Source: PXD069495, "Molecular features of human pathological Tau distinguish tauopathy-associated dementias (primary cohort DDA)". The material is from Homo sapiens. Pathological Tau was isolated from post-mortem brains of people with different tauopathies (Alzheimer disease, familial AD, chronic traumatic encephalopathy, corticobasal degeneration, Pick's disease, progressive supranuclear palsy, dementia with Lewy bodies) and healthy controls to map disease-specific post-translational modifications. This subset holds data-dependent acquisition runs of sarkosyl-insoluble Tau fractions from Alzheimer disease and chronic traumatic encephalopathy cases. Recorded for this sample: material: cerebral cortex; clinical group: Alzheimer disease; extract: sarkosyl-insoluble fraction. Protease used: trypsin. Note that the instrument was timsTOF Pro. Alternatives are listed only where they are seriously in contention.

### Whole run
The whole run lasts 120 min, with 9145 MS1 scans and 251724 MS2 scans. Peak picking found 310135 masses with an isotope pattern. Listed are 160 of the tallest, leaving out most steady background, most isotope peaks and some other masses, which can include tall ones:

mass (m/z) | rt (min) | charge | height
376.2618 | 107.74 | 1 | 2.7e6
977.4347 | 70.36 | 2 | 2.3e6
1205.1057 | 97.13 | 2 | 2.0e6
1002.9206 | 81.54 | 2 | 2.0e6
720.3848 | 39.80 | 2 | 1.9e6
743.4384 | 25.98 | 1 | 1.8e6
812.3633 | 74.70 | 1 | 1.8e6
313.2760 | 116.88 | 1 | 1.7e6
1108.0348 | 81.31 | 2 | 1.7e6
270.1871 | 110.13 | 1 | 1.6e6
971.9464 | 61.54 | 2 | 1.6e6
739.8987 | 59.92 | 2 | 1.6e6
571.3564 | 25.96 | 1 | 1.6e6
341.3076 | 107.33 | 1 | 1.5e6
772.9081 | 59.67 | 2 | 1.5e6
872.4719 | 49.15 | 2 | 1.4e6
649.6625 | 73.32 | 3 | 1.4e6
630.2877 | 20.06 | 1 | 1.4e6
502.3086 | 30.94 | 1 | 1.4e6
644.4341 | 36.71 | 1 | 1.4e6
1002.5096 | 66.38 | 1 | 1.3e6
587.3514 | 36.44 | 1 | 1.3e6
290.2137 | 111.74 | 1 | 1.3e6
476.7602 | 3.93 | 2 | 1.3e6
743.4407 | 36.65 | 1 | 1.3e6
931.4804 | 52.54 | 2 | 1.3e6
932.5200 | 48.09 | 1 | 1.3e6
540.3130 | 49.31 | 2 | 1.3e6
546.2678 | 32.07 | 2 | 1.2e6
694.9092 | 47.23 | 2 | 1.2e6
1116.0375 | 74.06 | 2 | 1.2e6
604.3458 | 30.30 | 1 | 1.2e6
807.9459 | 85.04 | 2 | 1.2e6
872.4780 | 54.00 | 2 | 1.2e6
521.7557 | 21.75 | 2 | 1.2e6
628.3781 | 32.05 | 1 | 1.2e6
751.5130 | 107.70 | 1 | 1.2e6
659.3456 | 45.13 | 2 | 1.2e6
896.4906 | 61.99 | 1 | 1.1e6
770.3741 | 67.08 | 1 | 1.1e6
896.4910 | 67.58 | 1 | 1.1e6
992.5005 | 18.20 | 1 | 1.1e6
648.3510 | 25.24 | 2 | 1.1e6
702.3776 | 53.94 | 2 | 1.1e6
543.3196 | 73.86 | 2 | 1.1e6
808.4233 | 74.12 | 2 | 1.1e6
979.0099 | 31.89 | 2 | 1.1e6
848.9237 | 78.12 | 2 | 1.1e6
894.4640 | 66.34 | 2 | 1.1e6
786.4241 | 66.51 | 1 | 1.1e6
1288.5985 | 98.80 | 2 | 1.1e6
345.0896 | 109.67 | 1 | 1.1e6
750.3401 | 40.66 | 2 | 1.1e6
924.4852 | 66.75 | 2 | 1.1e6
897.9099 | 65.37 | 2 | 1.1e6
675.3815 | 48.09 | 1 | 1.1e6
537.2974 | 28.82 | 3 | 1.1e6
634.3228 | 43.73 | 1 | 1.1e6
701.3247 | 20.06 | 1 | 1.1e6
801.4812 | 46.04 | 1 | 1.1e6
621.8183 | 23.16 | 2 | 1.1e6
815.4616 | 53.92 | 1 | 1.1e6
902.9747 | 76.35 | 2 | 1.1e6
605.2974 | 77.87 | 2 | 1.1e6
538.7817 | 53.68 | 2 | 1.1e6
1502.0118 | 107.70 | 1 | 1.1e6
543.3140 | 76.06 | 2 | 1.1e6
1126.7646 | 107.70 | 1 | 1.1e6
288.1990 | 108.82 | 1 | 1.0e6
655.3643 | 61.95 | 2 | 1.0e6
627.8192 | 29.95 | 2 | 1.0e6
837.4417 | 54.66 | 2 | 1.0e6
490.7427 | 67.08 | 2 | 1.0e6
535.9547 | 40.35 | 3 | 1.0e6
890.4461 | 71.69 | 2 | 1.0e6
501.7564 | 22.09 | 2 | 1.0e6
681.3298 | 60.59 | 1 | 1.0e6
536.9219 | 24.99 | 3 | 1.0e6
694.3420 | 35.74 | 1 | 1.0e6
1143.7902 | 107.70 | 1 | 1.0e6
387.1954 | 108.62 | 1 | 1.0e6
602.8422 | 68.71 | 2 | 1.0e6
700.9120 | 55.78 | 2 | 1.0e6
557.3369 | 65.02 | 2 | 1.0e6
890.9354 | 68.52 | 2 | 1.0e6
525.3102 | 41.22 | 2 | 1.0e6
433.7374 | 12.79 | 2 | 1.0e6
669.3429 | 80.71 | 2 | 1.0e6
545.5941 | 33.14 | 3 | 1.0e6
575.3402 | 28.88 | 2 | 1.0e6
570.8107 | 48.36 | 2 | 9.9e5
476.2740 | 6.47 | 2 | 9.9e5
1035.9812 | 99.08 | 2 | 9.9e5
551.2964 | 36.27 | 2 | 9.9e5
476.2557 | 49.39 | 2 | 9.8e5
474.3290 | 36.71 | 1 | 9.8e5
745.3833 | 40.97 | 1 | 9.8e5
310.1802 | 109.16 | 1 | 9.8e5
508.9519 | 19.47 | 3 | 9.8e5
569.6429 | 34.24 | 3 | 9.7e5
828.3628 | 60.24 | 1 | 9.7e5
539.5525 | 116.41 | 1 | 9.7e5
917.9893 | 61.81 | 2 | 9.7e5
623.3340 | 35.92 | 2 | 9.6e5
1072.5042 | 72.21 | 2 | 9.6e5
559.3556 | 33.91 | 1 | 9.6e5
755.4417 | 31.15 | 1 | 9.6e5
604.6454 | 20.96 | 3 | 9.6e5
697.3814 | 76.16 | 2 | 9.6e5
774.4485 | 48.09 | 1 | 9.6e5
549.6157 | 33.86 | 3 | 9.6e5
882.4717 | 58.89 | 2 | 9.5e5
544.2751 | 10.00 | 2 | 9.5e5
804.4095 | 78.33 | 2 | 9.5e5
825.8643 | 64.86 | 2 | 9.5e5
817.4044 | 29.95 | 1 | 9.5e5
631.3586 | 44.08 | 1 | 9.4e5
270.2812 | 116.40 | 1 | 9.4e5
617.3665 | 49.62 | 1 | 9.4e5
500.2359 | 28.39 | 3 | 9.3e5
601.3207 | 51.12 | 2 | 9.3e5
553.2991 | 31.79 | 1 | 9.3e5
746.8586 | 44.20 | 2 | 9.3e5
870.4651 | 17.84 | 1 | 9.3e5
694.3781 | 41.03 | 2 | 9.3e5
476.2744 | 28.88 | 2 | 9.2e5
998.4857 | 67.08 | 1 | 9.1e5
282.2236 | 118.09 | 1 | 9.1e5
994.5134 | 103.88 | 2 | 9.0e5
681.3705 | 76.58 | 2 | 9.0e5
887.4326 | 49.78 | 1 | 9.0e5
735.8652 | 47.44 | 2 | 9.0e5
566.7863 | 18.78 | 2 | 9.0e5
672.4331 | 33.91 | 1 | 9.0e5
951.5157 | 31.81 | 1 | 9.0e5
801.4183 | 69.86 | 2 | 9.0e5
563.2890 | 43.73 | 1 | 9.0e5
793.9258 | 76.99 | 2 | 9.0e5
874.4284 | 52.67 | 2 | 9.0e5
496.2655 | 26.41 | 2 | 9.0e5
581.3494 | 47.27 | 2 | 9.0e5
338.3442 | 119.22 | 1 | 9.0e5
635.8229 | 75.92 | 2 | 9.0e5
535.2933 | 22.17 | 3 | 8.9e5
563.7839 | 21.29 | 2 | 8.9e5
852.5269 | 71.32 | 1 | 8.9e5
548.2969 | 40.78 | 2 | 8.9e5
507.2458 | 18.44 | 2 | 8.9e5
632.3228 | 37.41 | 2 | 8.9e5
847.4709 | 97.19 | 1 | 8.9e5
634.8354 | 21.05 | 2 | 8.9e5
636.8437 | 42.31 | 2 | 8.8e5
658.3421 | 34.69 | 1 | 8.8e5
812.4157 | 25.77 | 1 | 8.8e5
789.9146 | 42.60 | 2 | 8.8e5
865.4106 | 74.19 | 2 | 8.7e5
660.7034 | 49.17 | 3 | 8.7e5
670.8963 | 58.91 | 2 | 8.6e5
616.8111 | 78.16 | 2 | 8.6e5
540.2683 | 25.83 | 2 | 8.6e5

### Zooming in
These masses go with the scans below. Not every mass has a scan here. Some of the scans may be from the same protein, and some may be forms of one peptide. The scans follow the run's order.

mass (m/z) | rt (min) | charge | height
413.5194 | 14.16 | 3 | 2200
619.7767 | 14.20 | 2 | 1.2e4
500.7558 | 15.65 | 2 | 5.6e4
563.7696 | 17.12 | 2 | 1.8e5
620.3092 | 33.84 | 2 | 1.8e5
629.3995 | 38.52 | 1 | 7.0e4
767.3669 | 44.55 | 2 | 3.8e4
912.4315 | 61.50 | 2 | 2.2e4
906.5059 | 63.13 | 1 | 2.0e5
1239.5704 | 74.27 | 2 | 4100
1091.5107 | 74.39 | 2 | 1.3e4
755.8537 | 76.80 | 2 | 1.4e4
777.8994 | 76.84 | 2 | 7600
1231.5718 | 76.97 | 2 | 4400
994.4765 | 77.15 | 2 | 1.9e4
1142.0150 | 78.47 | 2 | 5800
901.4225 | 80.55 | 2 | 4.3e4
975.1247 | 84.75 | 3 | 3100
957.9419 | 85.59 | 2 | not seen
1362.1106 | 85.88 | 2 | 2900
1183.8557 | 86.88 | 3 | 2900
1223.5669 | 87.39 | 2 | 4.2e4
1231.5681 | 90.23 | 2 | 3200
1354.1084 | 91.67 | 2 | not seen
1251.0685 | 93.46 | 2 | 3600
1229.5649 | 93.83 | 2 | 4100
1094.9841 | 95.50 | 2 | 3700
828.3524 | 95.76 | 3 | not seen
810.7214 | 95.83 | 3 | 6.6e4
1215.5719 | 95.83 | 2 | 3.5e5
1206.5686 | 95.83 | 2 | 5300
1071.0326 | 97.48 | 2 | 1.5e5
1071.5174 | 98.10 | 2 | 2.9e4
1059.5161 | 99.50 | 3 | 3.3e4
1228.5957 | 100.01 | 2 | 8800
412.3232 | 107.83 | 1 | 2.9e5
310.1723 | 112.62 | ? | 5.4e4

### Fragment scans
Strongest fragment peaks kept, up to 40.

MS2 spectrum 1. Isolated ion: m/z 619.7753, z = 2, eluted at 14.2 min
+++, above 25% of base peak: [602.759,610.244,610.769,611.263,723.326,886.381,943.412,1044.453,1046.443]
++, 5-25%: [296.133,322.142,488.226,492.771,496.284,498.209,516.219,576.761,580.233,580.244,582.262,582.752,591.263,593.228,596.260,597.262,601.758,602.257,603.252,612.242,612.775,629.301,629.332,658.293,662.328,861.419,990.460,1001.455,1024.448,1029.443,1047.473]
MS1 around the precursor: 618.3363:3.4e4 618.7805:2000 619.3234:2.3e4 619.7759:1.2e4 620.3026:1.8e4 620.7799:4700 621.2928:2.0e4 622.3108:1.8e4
Suggested sequence: GHTGYLSC[+71.0371]C[+71.0371]R
Match confidence: 0.99
Peak annotations: 610.244: y(4), 723.326: y(5), 886.381: y(6), 943.412: y(7), 1044.453: y(8), 591.263: y(9)(2+), 296.133: b(3), 516.219: b(5), 629.301: b(6), 582.262: y(9)-H2O(2+), 582.752: y(9)-NH3(2+), 498.209: b(5)-H2O, 488.226: a(5), 610.769: precursor-H2O(2+), 611.263: precursor-NH3(2+)

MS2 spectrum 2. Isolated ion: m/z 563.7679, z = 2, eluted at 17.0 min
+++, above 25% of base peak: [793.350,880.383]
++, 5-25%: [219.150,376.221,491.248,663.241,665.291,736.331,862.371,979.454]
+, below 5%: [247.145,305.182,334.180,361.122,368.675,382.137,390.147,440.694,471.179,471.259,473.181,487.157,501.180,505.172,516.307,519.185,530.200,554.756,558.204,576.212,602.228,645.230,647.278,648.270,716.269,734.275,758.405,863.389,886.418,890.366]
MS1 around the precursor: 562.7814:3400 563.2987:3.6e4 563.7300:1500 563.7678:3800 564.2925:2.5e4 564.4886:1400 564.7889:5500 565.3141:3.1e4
Suggested sequence: FVSGAC[+71.0371]DASAK
Match confidence: 0.99
Peak annotations: 305.182: y(3), 376.221: y(4), 491.248: y(5), 665.291: y(6), 736.331: y(7), 368.675: y(7)(2+), 793.350: y(8), 880.383: y(9), 440.694: y(9)(2+), 979.454: y(10), 247.145: b(2), 334.180: b(3), 647.278: y(6)-H2O, 648.270: y(6)-NH3, 862.371: y(9)-H2O, 219.150: a(2), 554.756: precursor-H2O(2+), 390.147: SGAC[+71.0371] internal

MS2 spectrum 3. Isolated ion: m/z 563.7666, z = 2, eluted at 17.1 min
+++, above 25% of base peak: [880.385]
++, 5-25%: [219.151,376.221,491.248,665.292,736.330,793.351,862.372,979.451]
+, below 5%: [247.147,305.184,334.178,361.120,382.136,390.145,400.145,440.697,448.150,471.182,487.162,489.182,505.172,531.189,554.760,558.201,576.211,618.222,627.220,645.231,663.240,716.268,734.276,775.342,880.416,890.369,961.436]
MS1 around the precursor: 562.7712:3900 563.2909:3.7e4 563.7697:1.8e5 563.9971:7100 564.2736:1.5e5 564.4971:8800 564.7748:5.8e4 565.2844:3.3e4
The same precursor as scan 2 and at about the same time. Recurring here: that scan's y(4), y(5), y(6), y(7), y(8), y(9), y(9)(2+) and y(10).
Suggested sequence: FVSGAC[+71.0371]DASAK
Match confidence: 0.99
Peak annotations: 305.184: y(3), 376.221: y(4), 491.248: y(5), 665.292: y(6), 736.330: y(7), 793.351: y(8), 880.385: y(9), 440.697: y(9)(2+), 979.451: y(10), 247.147: b(2), 334.178: b(3), 775.342: y(8)-H2O, 862.372: y(9)-H2O, 961.436: y(10)-H2O, 219.151: a(2), 554.760: precursor-H2O(2+), 361.120: AC[+71.0371]D internal, 390.145: SGAC[+71.0371] internal, 448.150: C[+71.0371]DAS internal

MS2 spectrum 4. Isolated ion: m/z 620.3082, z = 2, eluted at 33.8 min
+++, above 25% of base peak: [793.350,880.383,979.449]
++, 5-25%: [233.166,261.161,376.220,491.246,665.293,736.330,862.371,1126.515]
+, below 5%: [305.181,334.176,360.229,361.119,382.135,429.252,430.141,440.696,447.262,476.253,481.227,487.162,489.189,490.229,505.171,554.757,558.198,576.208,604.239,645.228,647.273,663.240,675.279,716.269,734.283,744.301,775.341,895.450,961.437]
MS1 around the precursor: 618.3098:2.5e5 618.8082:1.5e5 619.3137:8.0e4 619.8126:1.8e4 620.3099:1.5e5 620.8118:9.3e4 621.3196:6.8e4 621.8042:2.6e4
Relative to scan 2, this peptide measures about 113.08 Da heavier. Recurring here: scan 2's y(4), y(5), y(6), y(7), y(8), y(9), y(9)(2+) and y(10). Moved by the same mass: scan 2's b(2) to 360.229 (b(3) here), b(3) to 447.262 (b(4) here).
Suggested sequence: LFVSGAC[+71.0371]DASAK
Match confidence: 0.99
Peak annotations: 305.181: y(3), 376.220: y(4), 491.246: y(5), 665.293: y(6), 736.330: y(7), 793.350: y(8), 880.383: y(9), 440.696: y(9)(2+), 979.449: y(10), 490.229: y(10)(2+), 1126.515: y(11), 261.161: b(2), 360.229: b(3), 447.262: b(4), 775.341: y(8)-H2O, 862.371: y(9)-H2O, 961.437: y(10)-H2O, 481.227: y(10)-H2O(2+), 554.757: y(11)-H2O(2+), 429.252: b(4)-H2O, 233.166: a(2), 334.176: FVS internal, 361.119: AC[+71.0371]D internal

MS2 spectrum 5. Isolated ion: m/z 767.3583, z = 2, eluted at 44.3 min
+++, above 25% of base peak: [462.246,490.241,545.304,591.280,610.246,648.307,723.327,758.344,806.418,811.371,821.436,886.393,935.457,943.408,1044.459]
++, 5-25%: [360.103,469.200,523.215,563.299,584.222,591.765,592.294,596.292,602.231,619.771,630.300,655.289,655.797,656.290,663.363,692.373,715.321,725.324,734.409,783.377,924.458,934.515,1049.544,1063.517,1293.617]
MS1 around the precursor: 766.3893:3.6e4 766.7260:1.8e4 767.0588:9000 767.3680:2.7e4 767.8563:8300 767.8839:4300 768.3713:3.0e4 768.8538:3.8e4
Against scan 1, the neutral mass is about 295.17 Da heavier. Shared peaks include scan 1's y(4), y(5), y(6), y(7) and y(8). Shifted by that mass: scan 1's b(5) to 811.371 (b(8) here), b(6) to 924.458 (b(9) here).
Suggested sequence: [-18.0106]-ELAGHTGYLSC[+71.0371]C[+71.0371]R
Match confidence: 0.75
Peak annotations: 523.215: y(3), 610.246: y(4), 723.327: y(5), 886.393: y(6), 943.408: y(7), 1044.459: y(8), 619.771: y(10)(2+), 655.289: y(11)(2+), 490.241: b(5), 591.280: b(6), 648.307: b(7), 811.371: b(8), 924.458: b(9), 630.300: b(7)-H2O, 462.246: a(5), 783.377: a(8), 758.344: precursor-H2O(2+)

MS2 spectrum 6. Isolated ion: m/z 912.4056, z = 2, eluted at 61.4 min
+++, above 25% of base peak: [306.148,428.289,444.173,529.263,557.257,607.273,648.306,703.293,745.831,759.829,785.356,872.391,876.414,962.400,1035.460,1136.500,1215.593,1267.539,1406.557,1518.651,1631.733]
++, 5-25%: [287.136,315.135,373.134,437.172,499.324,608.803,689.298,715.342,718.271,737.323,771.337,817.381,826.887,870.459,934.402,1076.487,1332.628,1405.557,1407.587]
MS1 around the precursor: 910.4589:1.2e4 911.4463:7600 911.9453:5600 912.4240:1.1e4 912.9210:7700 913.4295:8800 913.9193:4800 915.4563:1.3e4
Suggested sequence: ADQELMTYSHDNIIC[+71.0371]
Match confidence: 0.99
Peak annotations: 306.148: y(2), 648.306: y(5), 785.356: y(6), 872.391: y(7), 1035.460: y(8), 1136.500: y(9), 1267.539: y(10), 315.135: b(3), 444.173: b(4), 557.257: b(5), 1405.557: b(12), 703.293: b(12)(2+), 1518.651: b(13), 759.829: b(13)(2+), 1631.733: b(14), 771.337: b(7)-H2O, 934.402: b(8)-H2O, 287.136: a(3), 529.263: a(5), 373.134: DQE internal, 1406.557: b(12) iso1

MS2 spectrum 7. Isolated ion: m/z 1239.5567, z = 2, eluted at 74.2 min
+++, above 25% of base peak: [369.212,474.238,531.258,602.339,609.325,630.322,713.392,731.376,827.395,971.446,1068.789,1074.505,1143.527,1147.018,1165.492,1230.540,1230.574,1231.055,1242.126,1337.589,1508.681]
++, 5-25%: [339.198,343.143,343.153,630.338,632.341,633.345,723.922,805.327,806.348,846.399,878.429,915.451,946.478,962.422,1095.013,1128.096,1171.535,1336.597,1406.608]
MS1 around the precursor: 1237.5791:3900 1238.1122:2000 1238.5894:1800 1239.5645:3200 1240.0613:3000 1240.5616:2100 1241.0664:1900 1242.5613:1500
Suggested sequence: VSC[+71.0371]LGVTDDGM[+15.9949]AVATGSW[+31.9898]DSFLK
Match confidence: 0.85
Peak annotations: 609.325: y(5), 827.395: y(6), 971.446: y(8), 1143.527: y(10), 474.238: b(4), 531.258: b(5), 630.322: b(6), 731.376: b(7), 846.399: b(8), 1165.492: b(11), 1406.608: b(14), 343.143: b(3)-H2O, 1230.540: precursor-H2O(2+), 1231.055: precursor-NH3(2+)

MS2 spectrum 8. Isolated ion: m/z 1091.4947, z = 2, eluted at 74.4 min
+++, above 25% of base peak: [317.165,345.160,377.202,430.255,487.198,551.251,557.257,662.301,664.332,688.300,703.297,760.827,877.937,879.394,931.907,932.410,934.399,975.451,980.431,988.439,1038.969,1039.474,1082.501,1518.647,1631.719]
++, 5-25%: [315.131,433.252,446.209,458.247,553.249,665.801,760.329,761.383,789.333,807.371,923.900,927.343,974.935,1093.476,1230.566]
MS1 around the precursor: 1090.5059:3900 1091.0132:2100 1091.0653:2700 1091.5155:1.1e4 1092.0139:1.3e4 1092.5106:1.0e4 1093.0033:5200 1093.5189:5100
Relative to scan 6, this peptide measures about 358.18 Da heavier. Shared peaks include scan 6's b(3), b(5), b(12)(2+), b(13) and b(14). Moved by the same mass: scan 6's y(2) to 664.332 (y(6) here), y(7) to 1230.566 (y(11) here).
Suggested sequence: ADQELMTYSHDNIIC[+71.0371]GITS
Match confidence: 0.99
Peak annotations: 377.202: y(4), 551.251: y(5), 664.332: y(6), 1230.566: y(11), 315.131: b(3), 557.257: b(5), 688.300: b(6), 789.333: b(7), 703.297: b(12)(2+), 1518.647: b(13), 1631.719: b(14), 931.907: b(16)(2+), 988.439: b(17)(2+), 1038.969: b(18)(2+), 934.399: b(8)-H2O, 807.371: b(14)-H2O(2+), 1082.501: precursor-H2O(2+), 345.160: IC[+71.0371]G internal, 932.410: b(16)(2+) iso1, 1039.474: b(18)(2+) iso1

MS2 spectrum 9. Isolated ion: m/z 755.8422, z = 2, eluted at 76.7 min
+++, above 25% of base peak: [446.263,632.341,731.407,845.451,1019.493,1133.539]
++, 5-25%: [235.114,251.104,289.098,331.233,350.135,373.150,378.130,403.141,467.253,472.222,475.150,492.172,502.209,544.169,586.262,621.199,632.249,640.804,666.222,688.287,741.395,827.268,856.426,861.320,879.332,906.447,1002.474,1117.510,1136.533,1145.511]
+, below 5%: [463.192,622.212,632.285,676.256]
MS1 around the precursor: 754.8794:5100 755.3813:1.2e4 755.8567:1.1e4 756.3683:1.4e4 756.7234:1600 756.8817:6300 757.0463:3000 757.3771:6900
Suggested sequence: DDFNC[+71.0371]NVWDALK
Match confidence: 0.99
Peak annotations: 331.233: y(3), 446.263: y(4), 632.341: y(5), 731.407: y(6), 845.451: y(7), 1019.493: y(8), 1133.539: y(9), 640.804: y(10)(2+), 378.130: b(3), 492.172: b(4), 666.222: b(5), 879.332: b(7), 1002.474: y(8)-NH3, 632.285: y(10)-NH3(2+), 475.150: b(4)-NH3, 861.320: b(7)-H2O, 350.135: a(3), 289.098: NC[+71.0371] internal, 373.150: WDA internal, 403.141: NC[+71.0371]N internal, 472.222: VWDA internal, 502.209: NC[+71.0371]NV internal

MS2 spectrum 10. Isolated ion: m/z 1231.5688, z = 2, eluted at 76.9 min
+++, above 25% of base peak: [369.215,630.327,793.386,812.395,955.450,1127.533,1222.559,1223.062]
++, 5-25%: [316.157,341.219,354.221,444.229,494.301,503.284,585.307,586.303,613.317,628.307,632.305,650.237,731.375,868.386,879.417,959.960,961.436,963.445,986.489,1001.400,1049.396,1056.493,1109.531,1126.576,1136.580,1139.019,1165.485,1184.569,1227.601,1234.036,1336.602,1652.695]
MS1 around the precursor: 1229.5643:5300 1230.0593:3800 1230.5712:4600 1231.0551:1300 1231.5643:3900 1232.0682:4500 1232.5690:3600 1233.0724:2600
Suggested sequence: VSC[+71.0371]LGVTDDGM[+15.9949]AVATGSW[+15.9949]DSFLK
Match confidence: 0.30
Peak annotations: 494.301: y(4), 955.450: y(8), 1056.493: y(9), 1127.533: y(10), 630.327: b(6), 731.375: b(7), 961.436: b(9), 1165.485: b(11), 793.386: y(6)-H2O, 1109.531: y(10)-H2O, 1222.559: precursor-H2O(2+), 1223.062: precursor-NH3(2+), 444.229: C[+71.0371]LGV internal

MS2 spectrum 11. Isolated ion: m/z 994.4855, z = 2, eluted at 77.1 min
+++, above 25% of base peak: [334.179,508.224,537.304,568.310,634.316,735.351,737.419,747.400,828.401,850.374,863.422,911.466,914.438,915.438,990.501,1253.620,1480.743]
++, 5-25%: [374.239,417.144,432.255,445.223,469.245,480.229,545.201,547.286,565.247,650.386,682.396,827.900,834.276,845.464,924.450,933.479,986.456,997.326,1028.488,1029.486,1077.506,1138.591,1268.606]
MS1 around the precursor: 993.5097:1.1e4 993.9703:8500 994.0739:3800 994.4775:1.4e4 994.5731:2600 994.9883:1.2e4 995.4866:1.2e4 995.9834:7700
Suggested sequence: YVAC[+71.0371]GGLDNIC[+71.0371]SIYNLK
Match confidence: 0.99
Peak annotations: 374.239: y(3), 537.304: y(4), 650.386: y(5), 737.419: y(6), 911.466: y(7), 1138.591: y(9), 1253.620: y(10), 1480.743: y(13), 827.900: y(14)(2+), 863.422: y(15)(2+), 334.179: b(3), 508.224: b(4), 565.247: b(5), 735.351: b(7), 850.374: b(8), 1077.506: b(10), 480.229: a(4), 828.401: y(14)(2+) iso1

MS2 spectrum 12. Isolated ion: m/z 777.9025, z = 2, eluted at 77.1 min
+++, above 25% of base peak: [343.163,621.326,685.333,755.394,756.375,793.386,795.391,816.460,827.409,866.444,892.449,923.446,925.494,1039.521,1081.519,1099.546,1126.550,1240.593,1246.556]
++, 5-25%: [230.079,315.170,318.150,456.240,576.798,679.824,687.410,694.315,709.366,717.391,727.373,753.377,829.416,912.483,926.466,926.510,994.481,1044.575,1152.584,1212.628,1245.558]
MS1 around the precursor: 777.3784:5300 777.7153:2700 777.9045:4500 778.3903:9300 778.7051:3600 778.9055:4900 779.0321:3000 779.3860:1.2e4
Suggested sequence: DNIIC[+71.0371]GITSVSFSK
Match confidence: 0.80
Peak annotations: 755.394: y(7), 925.494: y(9), 1099.546: y(10), 1212.628: y(11), 230.079: b(2), 343.163: b(3), 456.240: b(4), 1081.519: y(10)-H2O, 315.170: a(3)

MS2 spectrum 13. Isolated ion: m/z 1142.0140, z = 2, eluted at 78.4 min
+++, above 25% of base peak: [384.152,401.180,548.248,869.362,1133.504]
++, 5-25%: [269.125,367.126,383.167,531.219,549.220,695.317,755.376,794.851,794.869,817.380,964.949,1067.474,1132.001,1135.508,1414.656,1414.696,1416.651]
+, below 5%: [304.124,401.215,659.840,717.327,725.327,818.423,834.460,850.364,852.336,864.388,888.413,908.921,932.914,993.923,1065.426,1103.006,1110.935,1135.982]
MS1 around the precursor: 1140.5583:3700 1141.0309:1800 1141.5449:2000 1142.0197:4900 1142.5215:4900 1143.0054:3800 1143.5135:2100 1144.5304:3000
Suggested sequence: QTFTGHESDINAIC[+71.0371]FFPNGN
Match confidence: 0.90
Peak annotations: 304.124: y(3), 401.180: y(4), 548.248: y(5), 695.317: y(6), 869.362: y(7), 1414.656: b(13), 794.851: b(14)(2+), 383.167: y(4)-H2O, 384.152: y(4)-NH3, 531.219: y(5)-NH3, 852.336: y(7)-NH3, 932.914: b(16)-H2O(2+), 1067.474: b(19)-NH3(2+), 1133.504: precursor-NH3(2+), 269.125: PNG internal

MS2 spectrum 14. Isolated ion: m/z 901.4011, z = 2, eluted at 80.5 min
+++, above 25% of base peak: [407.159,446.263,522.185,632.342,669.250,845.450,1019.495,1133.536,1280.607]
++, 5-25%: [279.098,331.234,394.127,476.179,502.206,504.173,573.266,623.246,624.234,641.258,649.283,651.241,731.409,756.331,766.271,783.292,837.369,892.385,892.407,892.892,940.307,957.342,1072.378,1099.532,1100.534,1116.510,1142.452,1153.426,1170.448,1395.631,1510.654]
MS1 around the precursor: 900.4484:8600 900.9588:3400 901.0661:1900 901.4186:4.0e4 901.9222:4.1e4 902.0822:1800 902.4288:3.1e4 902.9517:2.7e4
Against scan 9, the neutral mass is about 291.12 Da heavier. Shared peaks include that scan's y(3), y(4), y(5), y(6), y(7), y(8) and y(9). Shifted by that mass: scan 9's b(3) to 669.250 (b(6) here), b(4) to 783.292 (b(7) here), b(5) to 957.342 (b(8) here), b(7) to 1170.448 (b(10) here).
Suggested sequence: AGYDDFNC[+71.0371]NVWDALK
Match confidence: 0.99
Peak annotations: 331.234: y(3), 446.263: y(4), 632.342: y(5), 731.409: y(6), 845.450: y(7), 1019.495: y(8), 1133.536: y(9), 1280.607: y(10), 1395.631: y(11), 1510.654: y(12), 837.369: y(13)(2+), 407.159: b(4), 522.185: b(5), 669.250: b(6), 783.292: b(7), 957.342: b(8), 1170.448: b(10), 1116.510: y(9)-NH3, 504.173: b(5)-H2O, 651.241: b(6)-H2O, 766.271: b(7)-NH3, 940.307: b(8)-NH3, 1153.426: b(10)-NH3, 641.258: a(6), 1142.452: a(10), 892.385: precursor-H2O(2+), 892.892: precursor-NH3(2+), 279.098: YD internal, 394.127: YDD internal, 502.206: NC[+71.0371]NV internal

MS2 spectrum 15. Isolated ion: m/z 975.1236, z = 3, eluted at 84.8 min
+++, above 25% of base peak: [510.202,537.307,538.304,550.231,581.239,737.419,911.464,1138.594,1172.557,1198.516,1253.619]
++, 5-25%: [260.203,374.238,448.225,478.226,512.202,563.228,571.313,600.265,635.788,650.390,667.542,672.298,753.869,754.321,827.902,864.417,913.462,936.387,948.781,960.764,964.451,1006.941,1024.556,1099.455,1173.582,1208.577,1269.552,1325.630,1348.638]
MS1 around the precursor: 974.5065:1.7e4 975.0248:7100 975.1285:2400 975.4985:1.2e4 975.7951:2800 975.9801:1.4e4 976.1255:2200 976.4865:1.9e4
Against scan 11, the neutral mass is about 935.39 Da heavier. The peaks in common include scan 11's y(3), y(4), y(5), y(6), y(7), y(9), y(10) and y(14)(2+). Shifted by that mass: scan 11's b(3) to 1269.552 (b(12) here).
Suggested sequence: TC[+71.0371]AYAPSGNYVAC[+71.0371]GGLDNIC[+71.0371]SIYNLK
Match confidence: 0.99
Peak annotations: 374.238: y(3), 537.307: y(4), 650.390: y(5), 737.419: y(6), 911.464: y(7), 1024.556: y(8), 1138.594: y(9), 1253.619: y(10), 827.902: y(14)(2+), 510.202: b(4), 581.239: b(5), 936.387: b(9), 1099.455: b(10), 1198.516: b(11), 1269.552: b(12), 563.228: b(5)-H2O

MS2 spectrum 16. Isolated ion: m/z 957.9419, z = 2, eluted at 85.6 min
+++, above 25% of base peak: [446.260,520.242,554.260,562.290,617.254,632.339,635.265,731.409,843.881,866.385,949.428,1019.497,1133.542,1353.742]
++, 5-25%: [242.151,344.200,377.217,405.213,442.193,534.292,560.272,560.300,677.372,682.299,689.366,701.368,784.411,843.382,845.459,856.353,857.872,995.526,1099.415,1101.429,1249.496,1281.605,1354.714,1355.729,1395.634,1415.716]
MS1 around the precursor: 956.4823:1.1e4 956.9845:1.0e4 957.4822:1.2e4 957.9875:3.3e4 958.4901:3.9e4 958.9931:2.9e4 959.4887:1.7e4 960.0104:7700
Compared with scan 14, the neutral mass is about 113.08 Da heavier. Recurring here: that scan's y(4), y(5), y(6), y(7), y(8), y(9) and y(11). Moved by the same mass: that scan's b(4) to 520.242 (b(5) here), b(5) to 635.265 (b(6) here).
Suggested sequence: LAGYDDFNC[+71.0371]NVWDALK
Match confidence: 0.99
Peak annotations: 446.260: y(4), 632.339: y(5), 731.409: y(6), 845.459: y(7), 1019.497: y(8), 1133.542: y(9), 1395.634: y(11), 242.151: b(3), 405.213: b(4), 520.242: b(5), 635.265: b(6), 617.254: b(6)-H2O, 377.217: a(4), 949.428: precursor-NH3(2+)

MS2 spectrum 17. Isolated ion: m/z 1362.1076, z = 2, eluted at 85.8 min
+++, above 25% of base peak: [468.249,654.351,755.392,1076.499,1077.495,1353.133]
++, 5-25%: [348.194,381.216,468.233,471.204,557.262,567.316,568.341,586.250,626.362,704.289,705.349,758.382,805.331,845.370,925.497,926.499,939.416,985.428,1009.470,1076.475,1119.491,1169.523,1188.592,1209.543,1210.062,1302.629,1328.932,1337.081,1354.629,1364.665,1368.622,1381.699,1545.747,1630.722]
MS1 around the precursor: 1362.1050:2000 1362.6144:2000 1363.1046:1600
Suggested sequence: ADQELM[+15.9949]TYSHDNIIC[+47.9847]GITSVSFSK
Match confidence: 0.40
Peak annotations: 381.216: y(3), 468.249: y(4), 567.316: y(5), 654.351: y(6), 755.392: y(7), 925.497: y(9), 1076.499: y(10), 557.262: b(5), 704.289: b(6), 805.331: b(7), 1630.722: b(14)-NH3, 1119.491: b(20)-H2O(2+), 1353.133: precursor-H2O(2+), 926.499: y(9) iso1, 1077.495: y(10) iso1

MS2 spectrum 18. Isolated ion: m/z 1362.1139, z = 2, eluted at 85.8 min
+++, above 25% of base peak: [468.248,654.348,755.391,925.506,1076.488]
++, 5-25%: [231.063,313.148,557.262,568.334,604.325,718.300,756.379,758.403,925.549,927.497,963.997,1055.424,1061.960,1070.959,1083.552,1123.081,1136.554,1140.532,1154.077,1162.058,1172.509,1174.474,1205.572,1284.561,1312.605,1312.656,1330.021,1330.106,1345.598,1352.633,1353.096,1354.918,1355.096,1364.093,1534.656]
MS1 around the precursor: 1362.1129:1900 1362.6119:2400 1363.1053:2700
Suggested sequence: ADQELM[+15.9949]TYSHDNIIC[+47.9847]GITSVSFSK
Match confidence: 0.40
Peak annotations: 468.248: y(4), 654.348: y(6), 755.391: y(7), 925.506: y(9), 1076.488: y(10), 1140.532: y(20)(2+), 557.262: b(5), 1055.424: b(9), 1534.656: b(13), 1174.474: b(10)-H2O, 1353.096: precursor-H2O(2+)

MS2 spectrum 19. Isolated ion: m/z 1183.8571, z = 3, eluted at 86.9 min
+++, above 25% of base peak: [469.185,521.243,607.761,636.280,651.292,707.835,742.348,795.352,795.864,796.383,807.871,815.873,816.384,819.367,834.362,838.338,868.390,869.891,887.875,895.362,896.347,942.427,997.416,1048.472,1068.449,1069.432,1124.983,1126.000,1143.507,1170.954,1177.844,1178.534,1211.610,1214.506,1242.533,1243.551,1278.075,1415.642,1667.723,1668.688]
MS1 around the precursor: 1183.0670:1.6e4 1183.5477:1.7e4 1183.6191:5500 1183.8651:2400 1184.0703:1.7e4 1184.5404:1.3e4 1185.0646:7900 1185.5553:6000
Suggested sequence: QTFTGHESDINAIC[+71.0371]FFPNGNAFATGSDDATC[+71.0371]R
Match confidence: 0.90
Peak annotations: 521.243: y(4), 636.280: y(5), 838.338: y(7), 895.362: y(8), 1214.506: y(11), 607.761: y(11)(2+), 1667.723: y(16), 834.362: y(16)(2+), 1068.449: y(19)(2+), 1124.983: y(20)(2+), 651.292: b(12)(2+), 707.835: b(13)(2+), 868.390: b(15)(2+), 1177.844: precursor-H2O(3+)

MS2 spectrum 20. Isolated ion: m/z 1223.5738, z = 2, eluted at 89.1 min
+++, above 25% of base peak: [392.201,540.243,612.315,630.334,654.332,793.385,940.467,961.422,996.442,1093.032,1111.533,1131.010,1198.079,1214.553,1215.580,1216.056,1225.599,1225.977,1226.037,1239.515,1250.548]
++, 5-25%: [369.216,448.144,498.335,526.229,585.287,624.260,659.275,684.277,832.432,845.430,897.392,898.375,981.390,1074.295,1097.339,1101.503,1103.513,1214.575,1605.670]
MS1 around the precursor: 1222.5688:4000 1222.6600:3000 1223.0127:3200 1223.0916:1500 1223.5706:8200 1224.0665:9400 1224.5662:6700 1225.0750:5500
Suggested sequence: VSC[+71.0371]LGVTDDGM[+15.9949]AVATGSWDSFLK
Match confidence: 0.60
Peak annotations: 1111.533: y(10), 630.334: b(6), 961.422: b(9), 612.315: b(6)-H2O, 1214.553: precursor-H2O(2+)

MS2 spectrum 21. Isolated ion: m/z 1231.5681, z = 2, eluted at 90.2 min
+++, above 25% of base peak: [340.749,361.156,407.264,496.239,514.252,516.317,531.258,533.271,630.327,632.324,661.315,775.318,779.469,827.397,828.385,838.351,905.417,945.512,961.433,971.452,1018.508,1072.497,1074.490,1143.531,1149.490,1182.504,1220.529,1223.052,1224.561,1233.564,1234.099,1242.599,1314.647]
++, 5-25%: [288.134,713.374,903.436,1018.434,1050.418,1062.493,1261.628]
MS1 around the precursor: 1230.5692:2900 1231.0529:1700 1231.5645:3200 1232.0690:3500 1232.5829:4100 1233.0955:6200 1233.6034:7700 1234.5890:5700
Compared with scan 7, the neutral mass is about 15.98 Da lighter. The peaks in common include scan 7's b(5), b(6), y(6), y(8) and y(10). Moved by the same mass: scan 7's b(11) to 1149.490.
Suggested sequence: VSC[+71.0371]LGVTDDGMAVATGSW[+31.9898]DSFLK
Match confidence: 0.80
Peak annotations: 407.264: y(3), 827.397: y(6), 971.452: y(8), 1072.497: y(9), 1143.531: y(10), 1242.599: y(11), 361.156: b(3), 531.258: b(5), 630.327: b(6), 961.433: b(9), 1018.434: b(10), 1149.490: b(11), 1220.529: b(12), 713.374: b(7)-H2O, 828.385: b(8)-H2O, 1223.052: precursor-NH3(2+)

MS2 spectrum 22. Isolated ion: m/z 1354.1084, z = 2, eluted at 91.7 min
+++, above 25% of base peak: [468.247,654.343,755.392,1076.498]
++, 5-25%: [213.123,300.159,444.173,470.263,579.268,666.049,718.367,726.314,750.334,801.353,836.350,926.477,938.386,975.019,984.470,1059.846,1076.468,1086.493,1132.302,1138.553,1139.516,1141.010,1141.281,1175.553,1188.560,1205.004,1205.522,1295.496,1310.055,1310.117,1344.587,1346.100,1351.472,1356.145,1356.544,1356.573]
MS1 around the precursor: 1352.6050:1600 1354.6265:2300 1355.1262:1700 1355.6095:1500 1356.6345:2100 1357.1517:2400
Suggested sequence: ADQELMTYSHDNIIC[+47.9847]GITSVSFSK
Match confidence: 0.40
Peak annotations: 468.247: y(4), 654.343: y(6), 755.392: y(7), 1076.498: y(10), 444.173: b(4), 1188.560: y(21)-NH3(2+)

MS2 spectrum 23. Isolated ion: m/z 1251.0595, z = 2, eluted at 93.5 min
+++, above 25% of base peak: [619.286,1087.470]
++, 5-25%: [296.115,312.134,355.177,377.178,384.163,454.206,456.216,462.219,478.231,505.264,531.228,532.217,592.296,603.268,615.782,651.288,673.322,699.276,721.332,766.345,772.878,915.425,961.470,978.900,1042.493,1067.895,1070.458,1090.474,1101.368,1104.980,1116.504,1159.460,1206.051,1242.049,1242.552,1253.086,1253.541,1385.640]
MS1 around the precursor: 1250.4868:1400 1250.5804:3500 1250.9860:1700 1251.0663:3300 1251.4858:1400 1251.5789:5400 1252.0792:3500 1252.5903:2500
Against scan 13, the neutral mass is about 218.09 Da heavier. Moved by the same mass: that scan's y(4) to 619.286 (y(6) here), y(5) to 766.345 (y(7) here), y(7) to 1087.470 (y(9) here).
Suggested sequence: QTFTGHESDINAIC[+71.0371]FFPNGNAF
Match confidence: 0.90
Peak annotations: 619.286: y(6), 766.345: y(7), 1087.470: y(9), 1385.640: y(12), 377.178: b(3), 478.231: b(4), 1116.504: b(10), 615.782: b(11)(2+), 651.288: b(12)(2+), 1070.458: y(9)-NH3, 1242.049: precursor-H2O(2+), 1242.552: precursor-NH3(2+), 454.206: PNGNA internal

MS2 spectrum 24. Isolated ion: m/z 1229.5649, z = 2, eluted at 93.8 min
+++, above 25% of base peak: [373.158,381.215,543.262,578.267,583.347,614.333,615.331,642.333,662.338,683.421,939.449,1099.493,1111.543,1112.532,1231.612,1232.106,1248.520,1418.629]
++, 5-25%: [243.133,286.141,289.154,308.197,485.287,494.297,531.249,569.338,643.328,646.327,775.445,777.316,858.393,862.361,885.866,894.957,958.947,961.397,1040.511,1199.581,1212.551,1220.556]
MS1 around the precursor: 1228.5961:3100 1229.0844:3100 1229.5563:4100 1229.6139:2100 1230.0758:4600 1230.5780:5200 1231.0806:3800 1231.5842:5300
Suggested sequence: VSC[+71.0371]LGVT[+27.9949]DDGMAVATGSWDSFLK
Match confidence: 0.20
Alternatives: VS[+27.9949]C[+71.0371]LGVTDDGMAVATGSWDSFLK (prob. 0.10); [+27.9949]-VSC[+71.0371]LGVTDDGMAVATGSWDSFLK (prob. 0.05)
Peak annotations for the first candidate: 494.297: y(4), 939.449: y(8), 1040.511: y(9), 1111.543: y(10), 531.249: b(5), 1248.520: b(12), 1418.629: b(14), 1220.556: precursor-H2O(2+), 286.141: GVT[+27.9949] internal

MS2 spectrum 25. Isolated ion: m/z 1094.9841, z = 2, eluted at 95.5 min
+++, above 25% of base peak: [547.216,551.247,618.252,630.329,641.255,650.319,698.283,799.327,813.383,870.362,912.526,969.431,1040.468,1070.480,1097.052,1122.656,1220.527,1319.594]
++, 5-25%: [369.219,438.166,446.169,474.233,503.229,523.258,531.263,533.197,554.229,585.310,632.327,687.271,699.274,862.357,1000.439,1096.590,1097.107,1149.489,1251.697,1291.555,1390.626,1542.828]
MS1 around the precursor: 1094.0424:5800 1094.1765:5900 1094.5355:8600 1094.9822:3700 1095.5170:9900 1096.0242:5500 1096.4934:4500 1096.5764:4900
Relative to scan 7, the neutral mass is about 289.15 Da lighter. Shared peaks include that scan's b(4), b(5) and b(6).
Suggested sequence: VSC[+71.0371]LGVTDDGMAVATGSWDSF
Match confidence: 0.99
Peak annotations: 554.229: y(4), 641.255: y(5), 698.283: y(6), 799.327: y(7), 870.362: y(8), 969.431: y(9), 1040.468: y(10), 474.233: b(4), 531.263: b(5), 630.329: b(6), 1149.489: b(11), 1220.527: b(12), 1319.594: b(13), 1390.626: b(14), 1000.439: b(10)-H2O, 446.169: GSWD internal

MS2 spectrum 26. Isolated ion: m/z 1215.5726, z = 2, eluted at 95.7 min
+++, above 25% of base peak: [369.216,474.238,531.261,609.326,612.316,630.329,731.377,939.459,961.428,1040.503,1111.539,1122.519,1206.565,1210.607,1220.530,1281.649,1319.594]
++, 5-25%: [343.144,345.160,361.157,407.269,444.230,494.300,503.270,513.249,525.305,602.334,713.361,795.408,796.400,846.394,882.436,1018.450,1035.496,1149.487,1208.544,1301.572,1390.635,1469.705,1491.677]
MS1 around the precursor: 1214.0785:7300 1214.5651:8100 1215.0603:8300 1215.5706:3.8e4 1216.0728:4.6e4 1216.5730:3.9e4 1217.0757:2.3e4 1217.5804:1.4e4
Against scan 25, this peptide measures about 241.18 Da heavier. Recurring here: that scan's b(4), b(5), b(6), b(11), b(12), b(13) and b(14). Shifted by that mass: that scan's y(4) to 795.408 (y(6) here), y(5) to 882.436 (y(7) here), y(6) to 939.459 (y(8) here), y(7) to 1040.503 (y(9) here), y(8) to 1111.539 (y(10) here).
Suggested sequence: VSC[+71.0371]LGVTDDGMAVATGSWDSFLK
Match confidence: 0.99
Peak annotations: 407.269: y(3), 494.300: y(4), 609.326: y(5), 795.408: y(6), 882.436: y(7), 939.459: y(8), 1040.503: y(9), 1111.539: y(10), 1210.607: y(11), 1281.649: y(12), 1469.705: y(14), 1035.496: y(20)(2+), 1122.519: y(21)(2+), 361.157: b(3), 474.238: b(4), 531.261: b(5), 630.329: b(6), 731.377: b(7), 846.394: b(8), 961.428: b(9), 1018.450: b(10), 1149.487: b(11), 1220.530: b(12), 1319.594: b(13), 1390.635: b(14), 1491.677: b(15), 343.144: b(3)-H2O, 513.249: b(5)-H2O, 612.316: b(6)-H2O, 713.361: b(7)-H2O, 1301.572: b(13)-H2O, 602.334: a(6), 1206.565: precursor-H2O(2+), 345.160: C[+71.0371]LG internal, 444.230: C[+71.0371]LGV internal

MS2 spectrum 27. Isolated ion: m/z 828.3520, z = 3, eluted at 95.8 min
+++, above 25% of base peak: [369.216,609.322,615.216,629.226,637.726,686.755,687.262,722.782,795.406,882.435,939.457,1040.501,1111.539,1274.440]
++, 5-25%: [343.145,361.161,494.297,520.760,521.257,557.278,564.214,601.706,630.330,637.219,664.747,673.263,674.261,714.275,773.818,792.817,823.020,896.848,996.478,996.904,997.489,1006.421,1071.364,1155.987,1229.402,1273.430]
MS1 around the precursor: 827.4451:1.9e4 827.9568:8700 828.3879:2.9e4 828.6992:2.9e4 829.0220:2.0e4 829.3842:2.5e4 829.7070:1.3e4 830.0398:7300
Suggested sequence: VSC[+71.0371]LGVTDDGMAVATGSWDSFLK and an iron(III) ion in place of three protons (+52.911 Da), position not fixed by the fragments
Match confidence: 0.40
Peak annotations: 494.297: y(4), 609.322: y(5), 795.406: y(6), 882.435: y(7), 939.457: y(8), 1040.501: y(9), 520.760: y(9)(2+), 1111.539: y(10), 630.330: b(6), 1071.364: b(10), 1273.430: b(12), 996.904: y(19)-NH3(2+), 343.145: b(3)-H2O, 521.257: y(9)(2+) iso1

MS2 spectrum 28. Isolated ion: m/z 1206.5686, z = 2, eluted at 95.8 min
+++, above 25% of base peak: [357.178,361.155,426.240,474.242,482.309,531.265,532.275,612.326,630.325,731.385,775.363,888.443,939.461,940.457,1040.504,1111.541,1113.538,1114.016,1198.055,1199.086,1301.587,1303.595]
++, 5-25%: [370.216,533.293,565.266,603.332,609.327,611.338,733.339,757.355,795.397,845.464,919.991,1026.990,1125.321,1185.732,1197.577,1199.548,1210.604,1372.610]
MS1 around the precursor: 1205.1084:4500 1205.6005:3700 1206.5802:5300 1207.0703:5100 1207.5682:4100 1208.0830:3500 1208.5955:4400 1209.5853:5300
Suggested sequence: VSC[+71.0371]LGVT[-18.0106]DDGMAVATGSWDSFLK
Match confidence: 0.35
Alternatives: VSC[+71.0371]LGVTDD[-18.0106]GMAVATGSWDSFLK (prob. 0.25); VSC[+71.0371]LGVTD[-18.0106]DGMAVATGSWDSFLK (prob. 0.25)
Peak annotations for the first candidate: 609.327: y(5), 795.397: y(6), 939.461: y(8), 1040.504: y(9), 1111.541: y(10), 1210.604: y(11), 361.155: b(3), 474.242: b(4), 531.265: b(5), 630.325: b(6), 1301.587: b(13), 1372.610: b(14), 612.326: b(6)-H2O, 1197.577: precursor-H2O(2+), 1198.055: precursor-NH3(2+)

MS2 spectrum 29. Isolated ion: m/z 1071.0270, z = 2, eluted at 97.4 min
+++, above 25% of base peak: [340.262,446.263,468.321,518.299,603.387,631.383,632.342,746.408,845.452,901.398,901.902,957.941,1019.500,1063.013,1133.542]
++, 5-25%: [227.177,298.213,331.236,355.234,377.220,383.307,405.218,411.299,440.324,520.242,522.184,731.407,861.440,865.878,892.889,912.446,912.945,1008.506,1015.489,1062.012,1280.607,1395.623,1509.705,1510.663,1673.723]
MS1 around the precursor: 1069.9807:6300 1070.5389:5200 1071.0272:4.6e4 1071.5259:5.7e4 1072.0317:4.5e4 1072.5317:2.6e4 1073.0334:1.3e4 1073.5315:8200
Relative to scan 16, the neutral mass is about 226.17 Da heavier. Shared peaks include that scan's y(4), y(5), y(6), y(7), y(8), y(9) and y(11). Moved by the same mass: scan 16's b(3) to 468.321 (b(5) here), b(4) to 631.383 (b(6) here), b(5) to 746.408 (b(7) here), b(6) to 861.440 (b(8) here).
Suggested sequence: LLLAGYDDFNC[+71.0371]NVWDALK
Match confidence: 0.99
Peak annotations: 331.236: y(3), 446.263: y(4), 632.342: y(5), 731.407: y(6), 845.452: y(7), 1019.500: y(8), 1133.542: y(9), 1280.607: y(10), 1395.623: y(11), 1510.663: y(12), 1673.723: y(13), 865.878: y(14)(2+), 901.398: y(15)(2+), 957.941: y(16)(2+), 227.177: b(2), 340.262: b(3), 411.299: b(4), 468.321: b(5), 631.383: b(6), 746.408: b(7), 861.440: b(8), 1008.506: b(9), 1509.705: b(13), 892.889: y(15)-NH3(2+), 440.324: a(5), 603.387: a(6), 1062.012: precursor-H2O(2+), 298.213: LLA internal, 355.234: LLAG internal, 901.902: y(15)(2+) iso1

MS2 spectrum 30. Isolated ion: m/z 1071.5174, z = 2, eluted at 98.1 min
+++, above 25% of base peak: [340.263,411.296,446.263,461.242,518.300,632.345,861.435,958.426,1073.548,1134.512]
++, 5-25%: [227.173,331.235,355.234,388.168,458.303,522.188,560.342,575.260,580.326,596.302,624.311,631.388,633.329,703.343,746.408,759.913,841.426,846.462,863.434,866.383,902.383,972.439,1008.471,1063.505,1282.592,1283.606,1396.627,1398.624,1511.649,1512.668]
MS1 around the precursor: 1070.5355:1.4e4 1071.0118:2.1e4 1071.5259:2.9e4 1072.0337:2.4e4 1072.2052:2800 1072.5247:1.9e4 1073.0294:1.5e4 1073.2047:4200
Suggested sequence: LLLAGYDDFN[+0.9840]C[+71.0371]NVWDALK
Match confidence: 0.50
Alternatives: LLLAGYDDFNC[+71.0371]N[+0.9840]VWDALK (prob. 0.45)
Peak annotations for the first candidate: 331.235: y(3), 446.263: y(4), 632.345: y(5), 1134.512: y(9), 1396.627: y(11), 1511.649: y(12), 866.383: y(14)(2+), 958.426: y(16)(2+), 227.173: b(2), 340.263: b(3), 411.296: b(4), 631.388: b(6), 746.408: b(7), 861.435: b(8), 355.234: LLAG internal, 388.168: C[+71.0371]NV internal

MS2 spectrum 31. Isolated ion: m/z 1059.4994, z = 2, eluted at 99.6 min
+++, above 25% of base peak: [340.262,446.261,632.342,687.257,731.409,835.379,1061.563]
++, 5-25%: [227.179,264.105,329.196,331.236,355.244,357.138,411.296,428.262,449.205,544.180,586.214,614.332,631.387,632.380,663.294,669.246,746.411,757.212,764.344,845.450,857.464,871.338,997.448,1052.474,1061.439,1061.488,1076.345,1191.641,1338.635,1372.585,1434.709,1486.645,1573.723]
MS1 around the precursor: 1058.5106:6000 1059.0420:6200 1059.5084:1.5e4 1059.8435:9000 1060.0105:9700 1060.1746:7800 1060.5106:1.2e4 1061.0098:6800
Against scan 29, this peptide measures about 23.06 Da lighter. Recurring here: that scan's b(4), b(6), b(7), y(3), y(4), y(5), y(6) and y(7). Moved by the same mass: scan 29's b(13) to 1486.645, y(11) to 1372.585.
Suggested sequence: LLLAGYDDFNC[+47.9847]NVWDALK
Match confidence: 0.85
Peak annotations: 331.236: y(3), 446.261: y(4), 632.342: y(5), 731.409: y(6), 845.450: y(7), 1372.585: y(11), 227.179: b(2), 340.262: b(3), 411.296: b(4), 631.387: b(6), 746.411: b(7), 1486.645: b(13), 614.332: y(5)-H2O

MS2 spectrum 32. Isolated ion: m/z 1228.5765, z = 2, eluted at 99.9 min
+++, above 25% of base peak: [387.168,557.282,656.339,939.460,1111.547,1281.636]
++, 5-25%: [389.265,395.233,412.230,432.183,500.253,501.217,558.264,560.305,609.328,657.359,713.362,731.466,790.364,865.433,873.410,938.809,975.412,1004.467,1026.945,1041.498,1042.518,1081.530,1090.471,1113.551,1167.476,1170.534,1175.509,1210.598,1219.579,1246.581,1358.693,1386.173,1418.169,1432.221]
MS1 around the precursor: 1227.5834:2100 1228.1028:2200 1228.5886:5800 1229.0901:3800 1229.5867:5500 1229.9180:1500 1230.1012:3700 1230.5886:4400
Suggested sequence: [+26.0157]-VSC[+71.0371]LGVTDDGMAVATGSWDSFLK
Match confidence: 0.40
Peak annotations: 609.328: y(5), 939.460: y(8), 1111.547: y(10), 1210.598: y(11), 1281.636: y(12), 387.168: b(3), 500.253: b(4), 557.282: b(5), 656.339: b(6), 1175.509: b(11), 1219.579: precursor-H2O(2+)

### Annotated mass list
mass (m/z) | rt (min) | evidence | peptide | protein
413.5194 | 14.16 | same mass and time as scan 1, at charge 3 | GHTGYLSC[+71.0371]C[+71.0371]R | GNB1 (or a close relative)
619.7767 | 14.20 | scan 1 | GHTGYLSC[+71.0371]C[+71.0371]R | GNB1 (or a close relative)
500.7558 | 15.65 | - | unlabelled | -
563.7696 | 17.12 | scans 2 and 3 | FVSGAC[+71.0371]DASAK | GNB1
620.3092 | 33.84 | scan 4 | LFVSGAC[+71.0371]DASAK | GNB1
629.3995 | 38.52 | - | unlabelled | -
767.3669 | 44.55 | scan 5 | [-18.0106]-ELAGHTGYLSC[+71.0371]C[+71.0371]R (uncertain) | GNB1, if the peptide is right
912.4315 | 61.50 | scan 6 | ADQELMTYSHDNIIC[+71.0371] | GNB1
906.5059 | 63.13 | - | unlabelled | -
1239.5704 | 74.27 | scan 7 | VSC[+71.0371]LGVTDDGM[+15.9949]AVATGSW[+31.9898]DSFLK | GNB1 (or a close relative)
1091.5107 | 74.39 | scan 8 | ADQELMTYSHDNIIC[+71.0371]GITS | GNB1
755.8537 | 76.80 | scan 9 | DDFNC[+71.0371]NVWDALK | GNB1
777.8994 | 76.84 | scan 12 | DNIIC[+71.0371]GITSVSFSK (uncertain) | GNB1, if the peptide is right
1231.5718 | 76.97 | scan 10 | VSC[+71.0371]LGVTDDGM[+15.9949]AVATGSW[+15.9949]DSFLK (only a guess) | GNB1 (or a close relative), if the peptide is right
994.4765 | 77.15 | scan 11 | YVAC[+71.0371]GGLDNIC[+71.0371]SIYNLK | GNB1 (or a close relative)
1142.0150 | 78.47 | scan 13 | QTFTGHESDINAIC[+71.0371]FFPNGN | GNB1
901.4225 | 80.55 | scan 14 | AGYDDFNC[+71.0371]NVWDALK | GNB1
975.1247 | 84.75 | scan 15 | TC[+71.0371]AYAPSGNYVAC[+71.0371]GGLDNIC[+71.0371]SIYNLK | GNB1 (or a close relative)
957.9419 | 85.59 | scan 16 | LAGYDDFNC[+71.0371]NVWDALK | GNB1
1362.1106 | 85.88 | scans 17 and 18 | ADQELM[+15.9949]TYSHDNIIC[+47.9847]GITSVSFSK (only a guess) | GNB1, if the peptide is right
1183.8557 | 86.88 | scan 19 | QTFTGHESDINAIC[+71.0371]FFPNGNAFATGSDDATC[+71.0371]R | GNB1
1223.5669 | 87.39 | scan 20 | VSC[+71.0371]LGVTDDGM[+15.9949]AVATGSWDSFLK (uncertain) | GNB1 (or a close relative), if the peptide is right
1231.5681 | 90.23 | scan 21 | VSC[+71.0371]LGVTDDGMAVATGSW[+31.9898]DSFLK (uncertain) | GNB1 (or a close relative), if the peptide is right
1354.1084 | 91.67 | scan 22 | ADQELMTYSHDNIIC[+47.9847]GITSVSFSK (only a guess) | GNB1, if the peptide is right
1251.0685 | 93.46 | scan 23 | QTFTGHESDINAIC[+71.0371]FFPNGNAF | GNB1
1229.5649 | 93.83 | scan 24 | VSC[+71.0371]LGVT[+27.9949]DDGMAVATGSWDSFLK (only a guess) | GNB1 (or a close relative), if the peptide is right
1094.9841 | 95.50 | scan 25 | VSC[+71.0371]LGVTDDGMAVATGSWDSF | GNB1 (or a close relative)
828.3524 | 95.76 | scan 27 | VSC[+71.0371]LGVTDDGMAVATGSWDSFLK with an iron(III) ion in place of three protons (+52.911 Da); the site is not settled (only a guess) | GNB1 (or a close relative), if the peptide is right
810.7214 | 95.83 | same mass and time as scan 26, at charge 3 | VSC[+71.0371]LGVTDDGMAVATGSWDSFLK | GNB1 (or a close relative)
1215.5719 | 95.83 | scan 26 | VSC[+71.0371]LGVTDDGMAVATGSWDSFLK | GNB1 (or a close relative)
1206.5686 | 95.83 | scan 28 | VSC[+71.0371]LGVT[-18.0106]DDGMAVATGSWDSFLK (site uncertain) | GNB1 (or a close relative)
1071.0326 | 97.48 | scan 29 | LLLAGYDDFNC[+71.0371]NVWDALK | GNB1
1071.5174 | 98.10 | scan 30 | LLLAGYDDFN[+0.9840]C[+71.0371]NVWDALK (site uncertain) | GNB1
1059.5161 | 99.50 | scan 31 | LLLAGYDDFNC[+47.9847]NVWDALK | GNB1
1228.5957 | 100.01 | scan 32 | [+26.0157]-VSC[+71.0371]LGVTDDGMAVATGSWDSFLK (only a guess) | GNB1 (or a close relative), if the peptide is right
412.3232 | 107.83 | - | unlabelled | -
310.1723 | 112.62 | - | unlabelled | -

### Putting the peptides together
- Scans 1, 2, 3, 4, 6, 7, 8, 9, 11, 13, 14, 15, 16, 19, 23, 25, 26, 28, 29, 30 and 31: 16 peptides of Guanine nucleotide-binding protein G(I)/G(S)/G(T) subunit beta-1 (GNB1, P62873). These scans cover residues 102-127, 141-150, 198-209, 220-251, 257-275, 284-301 and 315-337 of its 340 residues. 5 of the peptides could also come from a close relative. Scans 5, 10, 12, 17, 18, 20, 21, 22, 24, 27 and 32 may belong here too.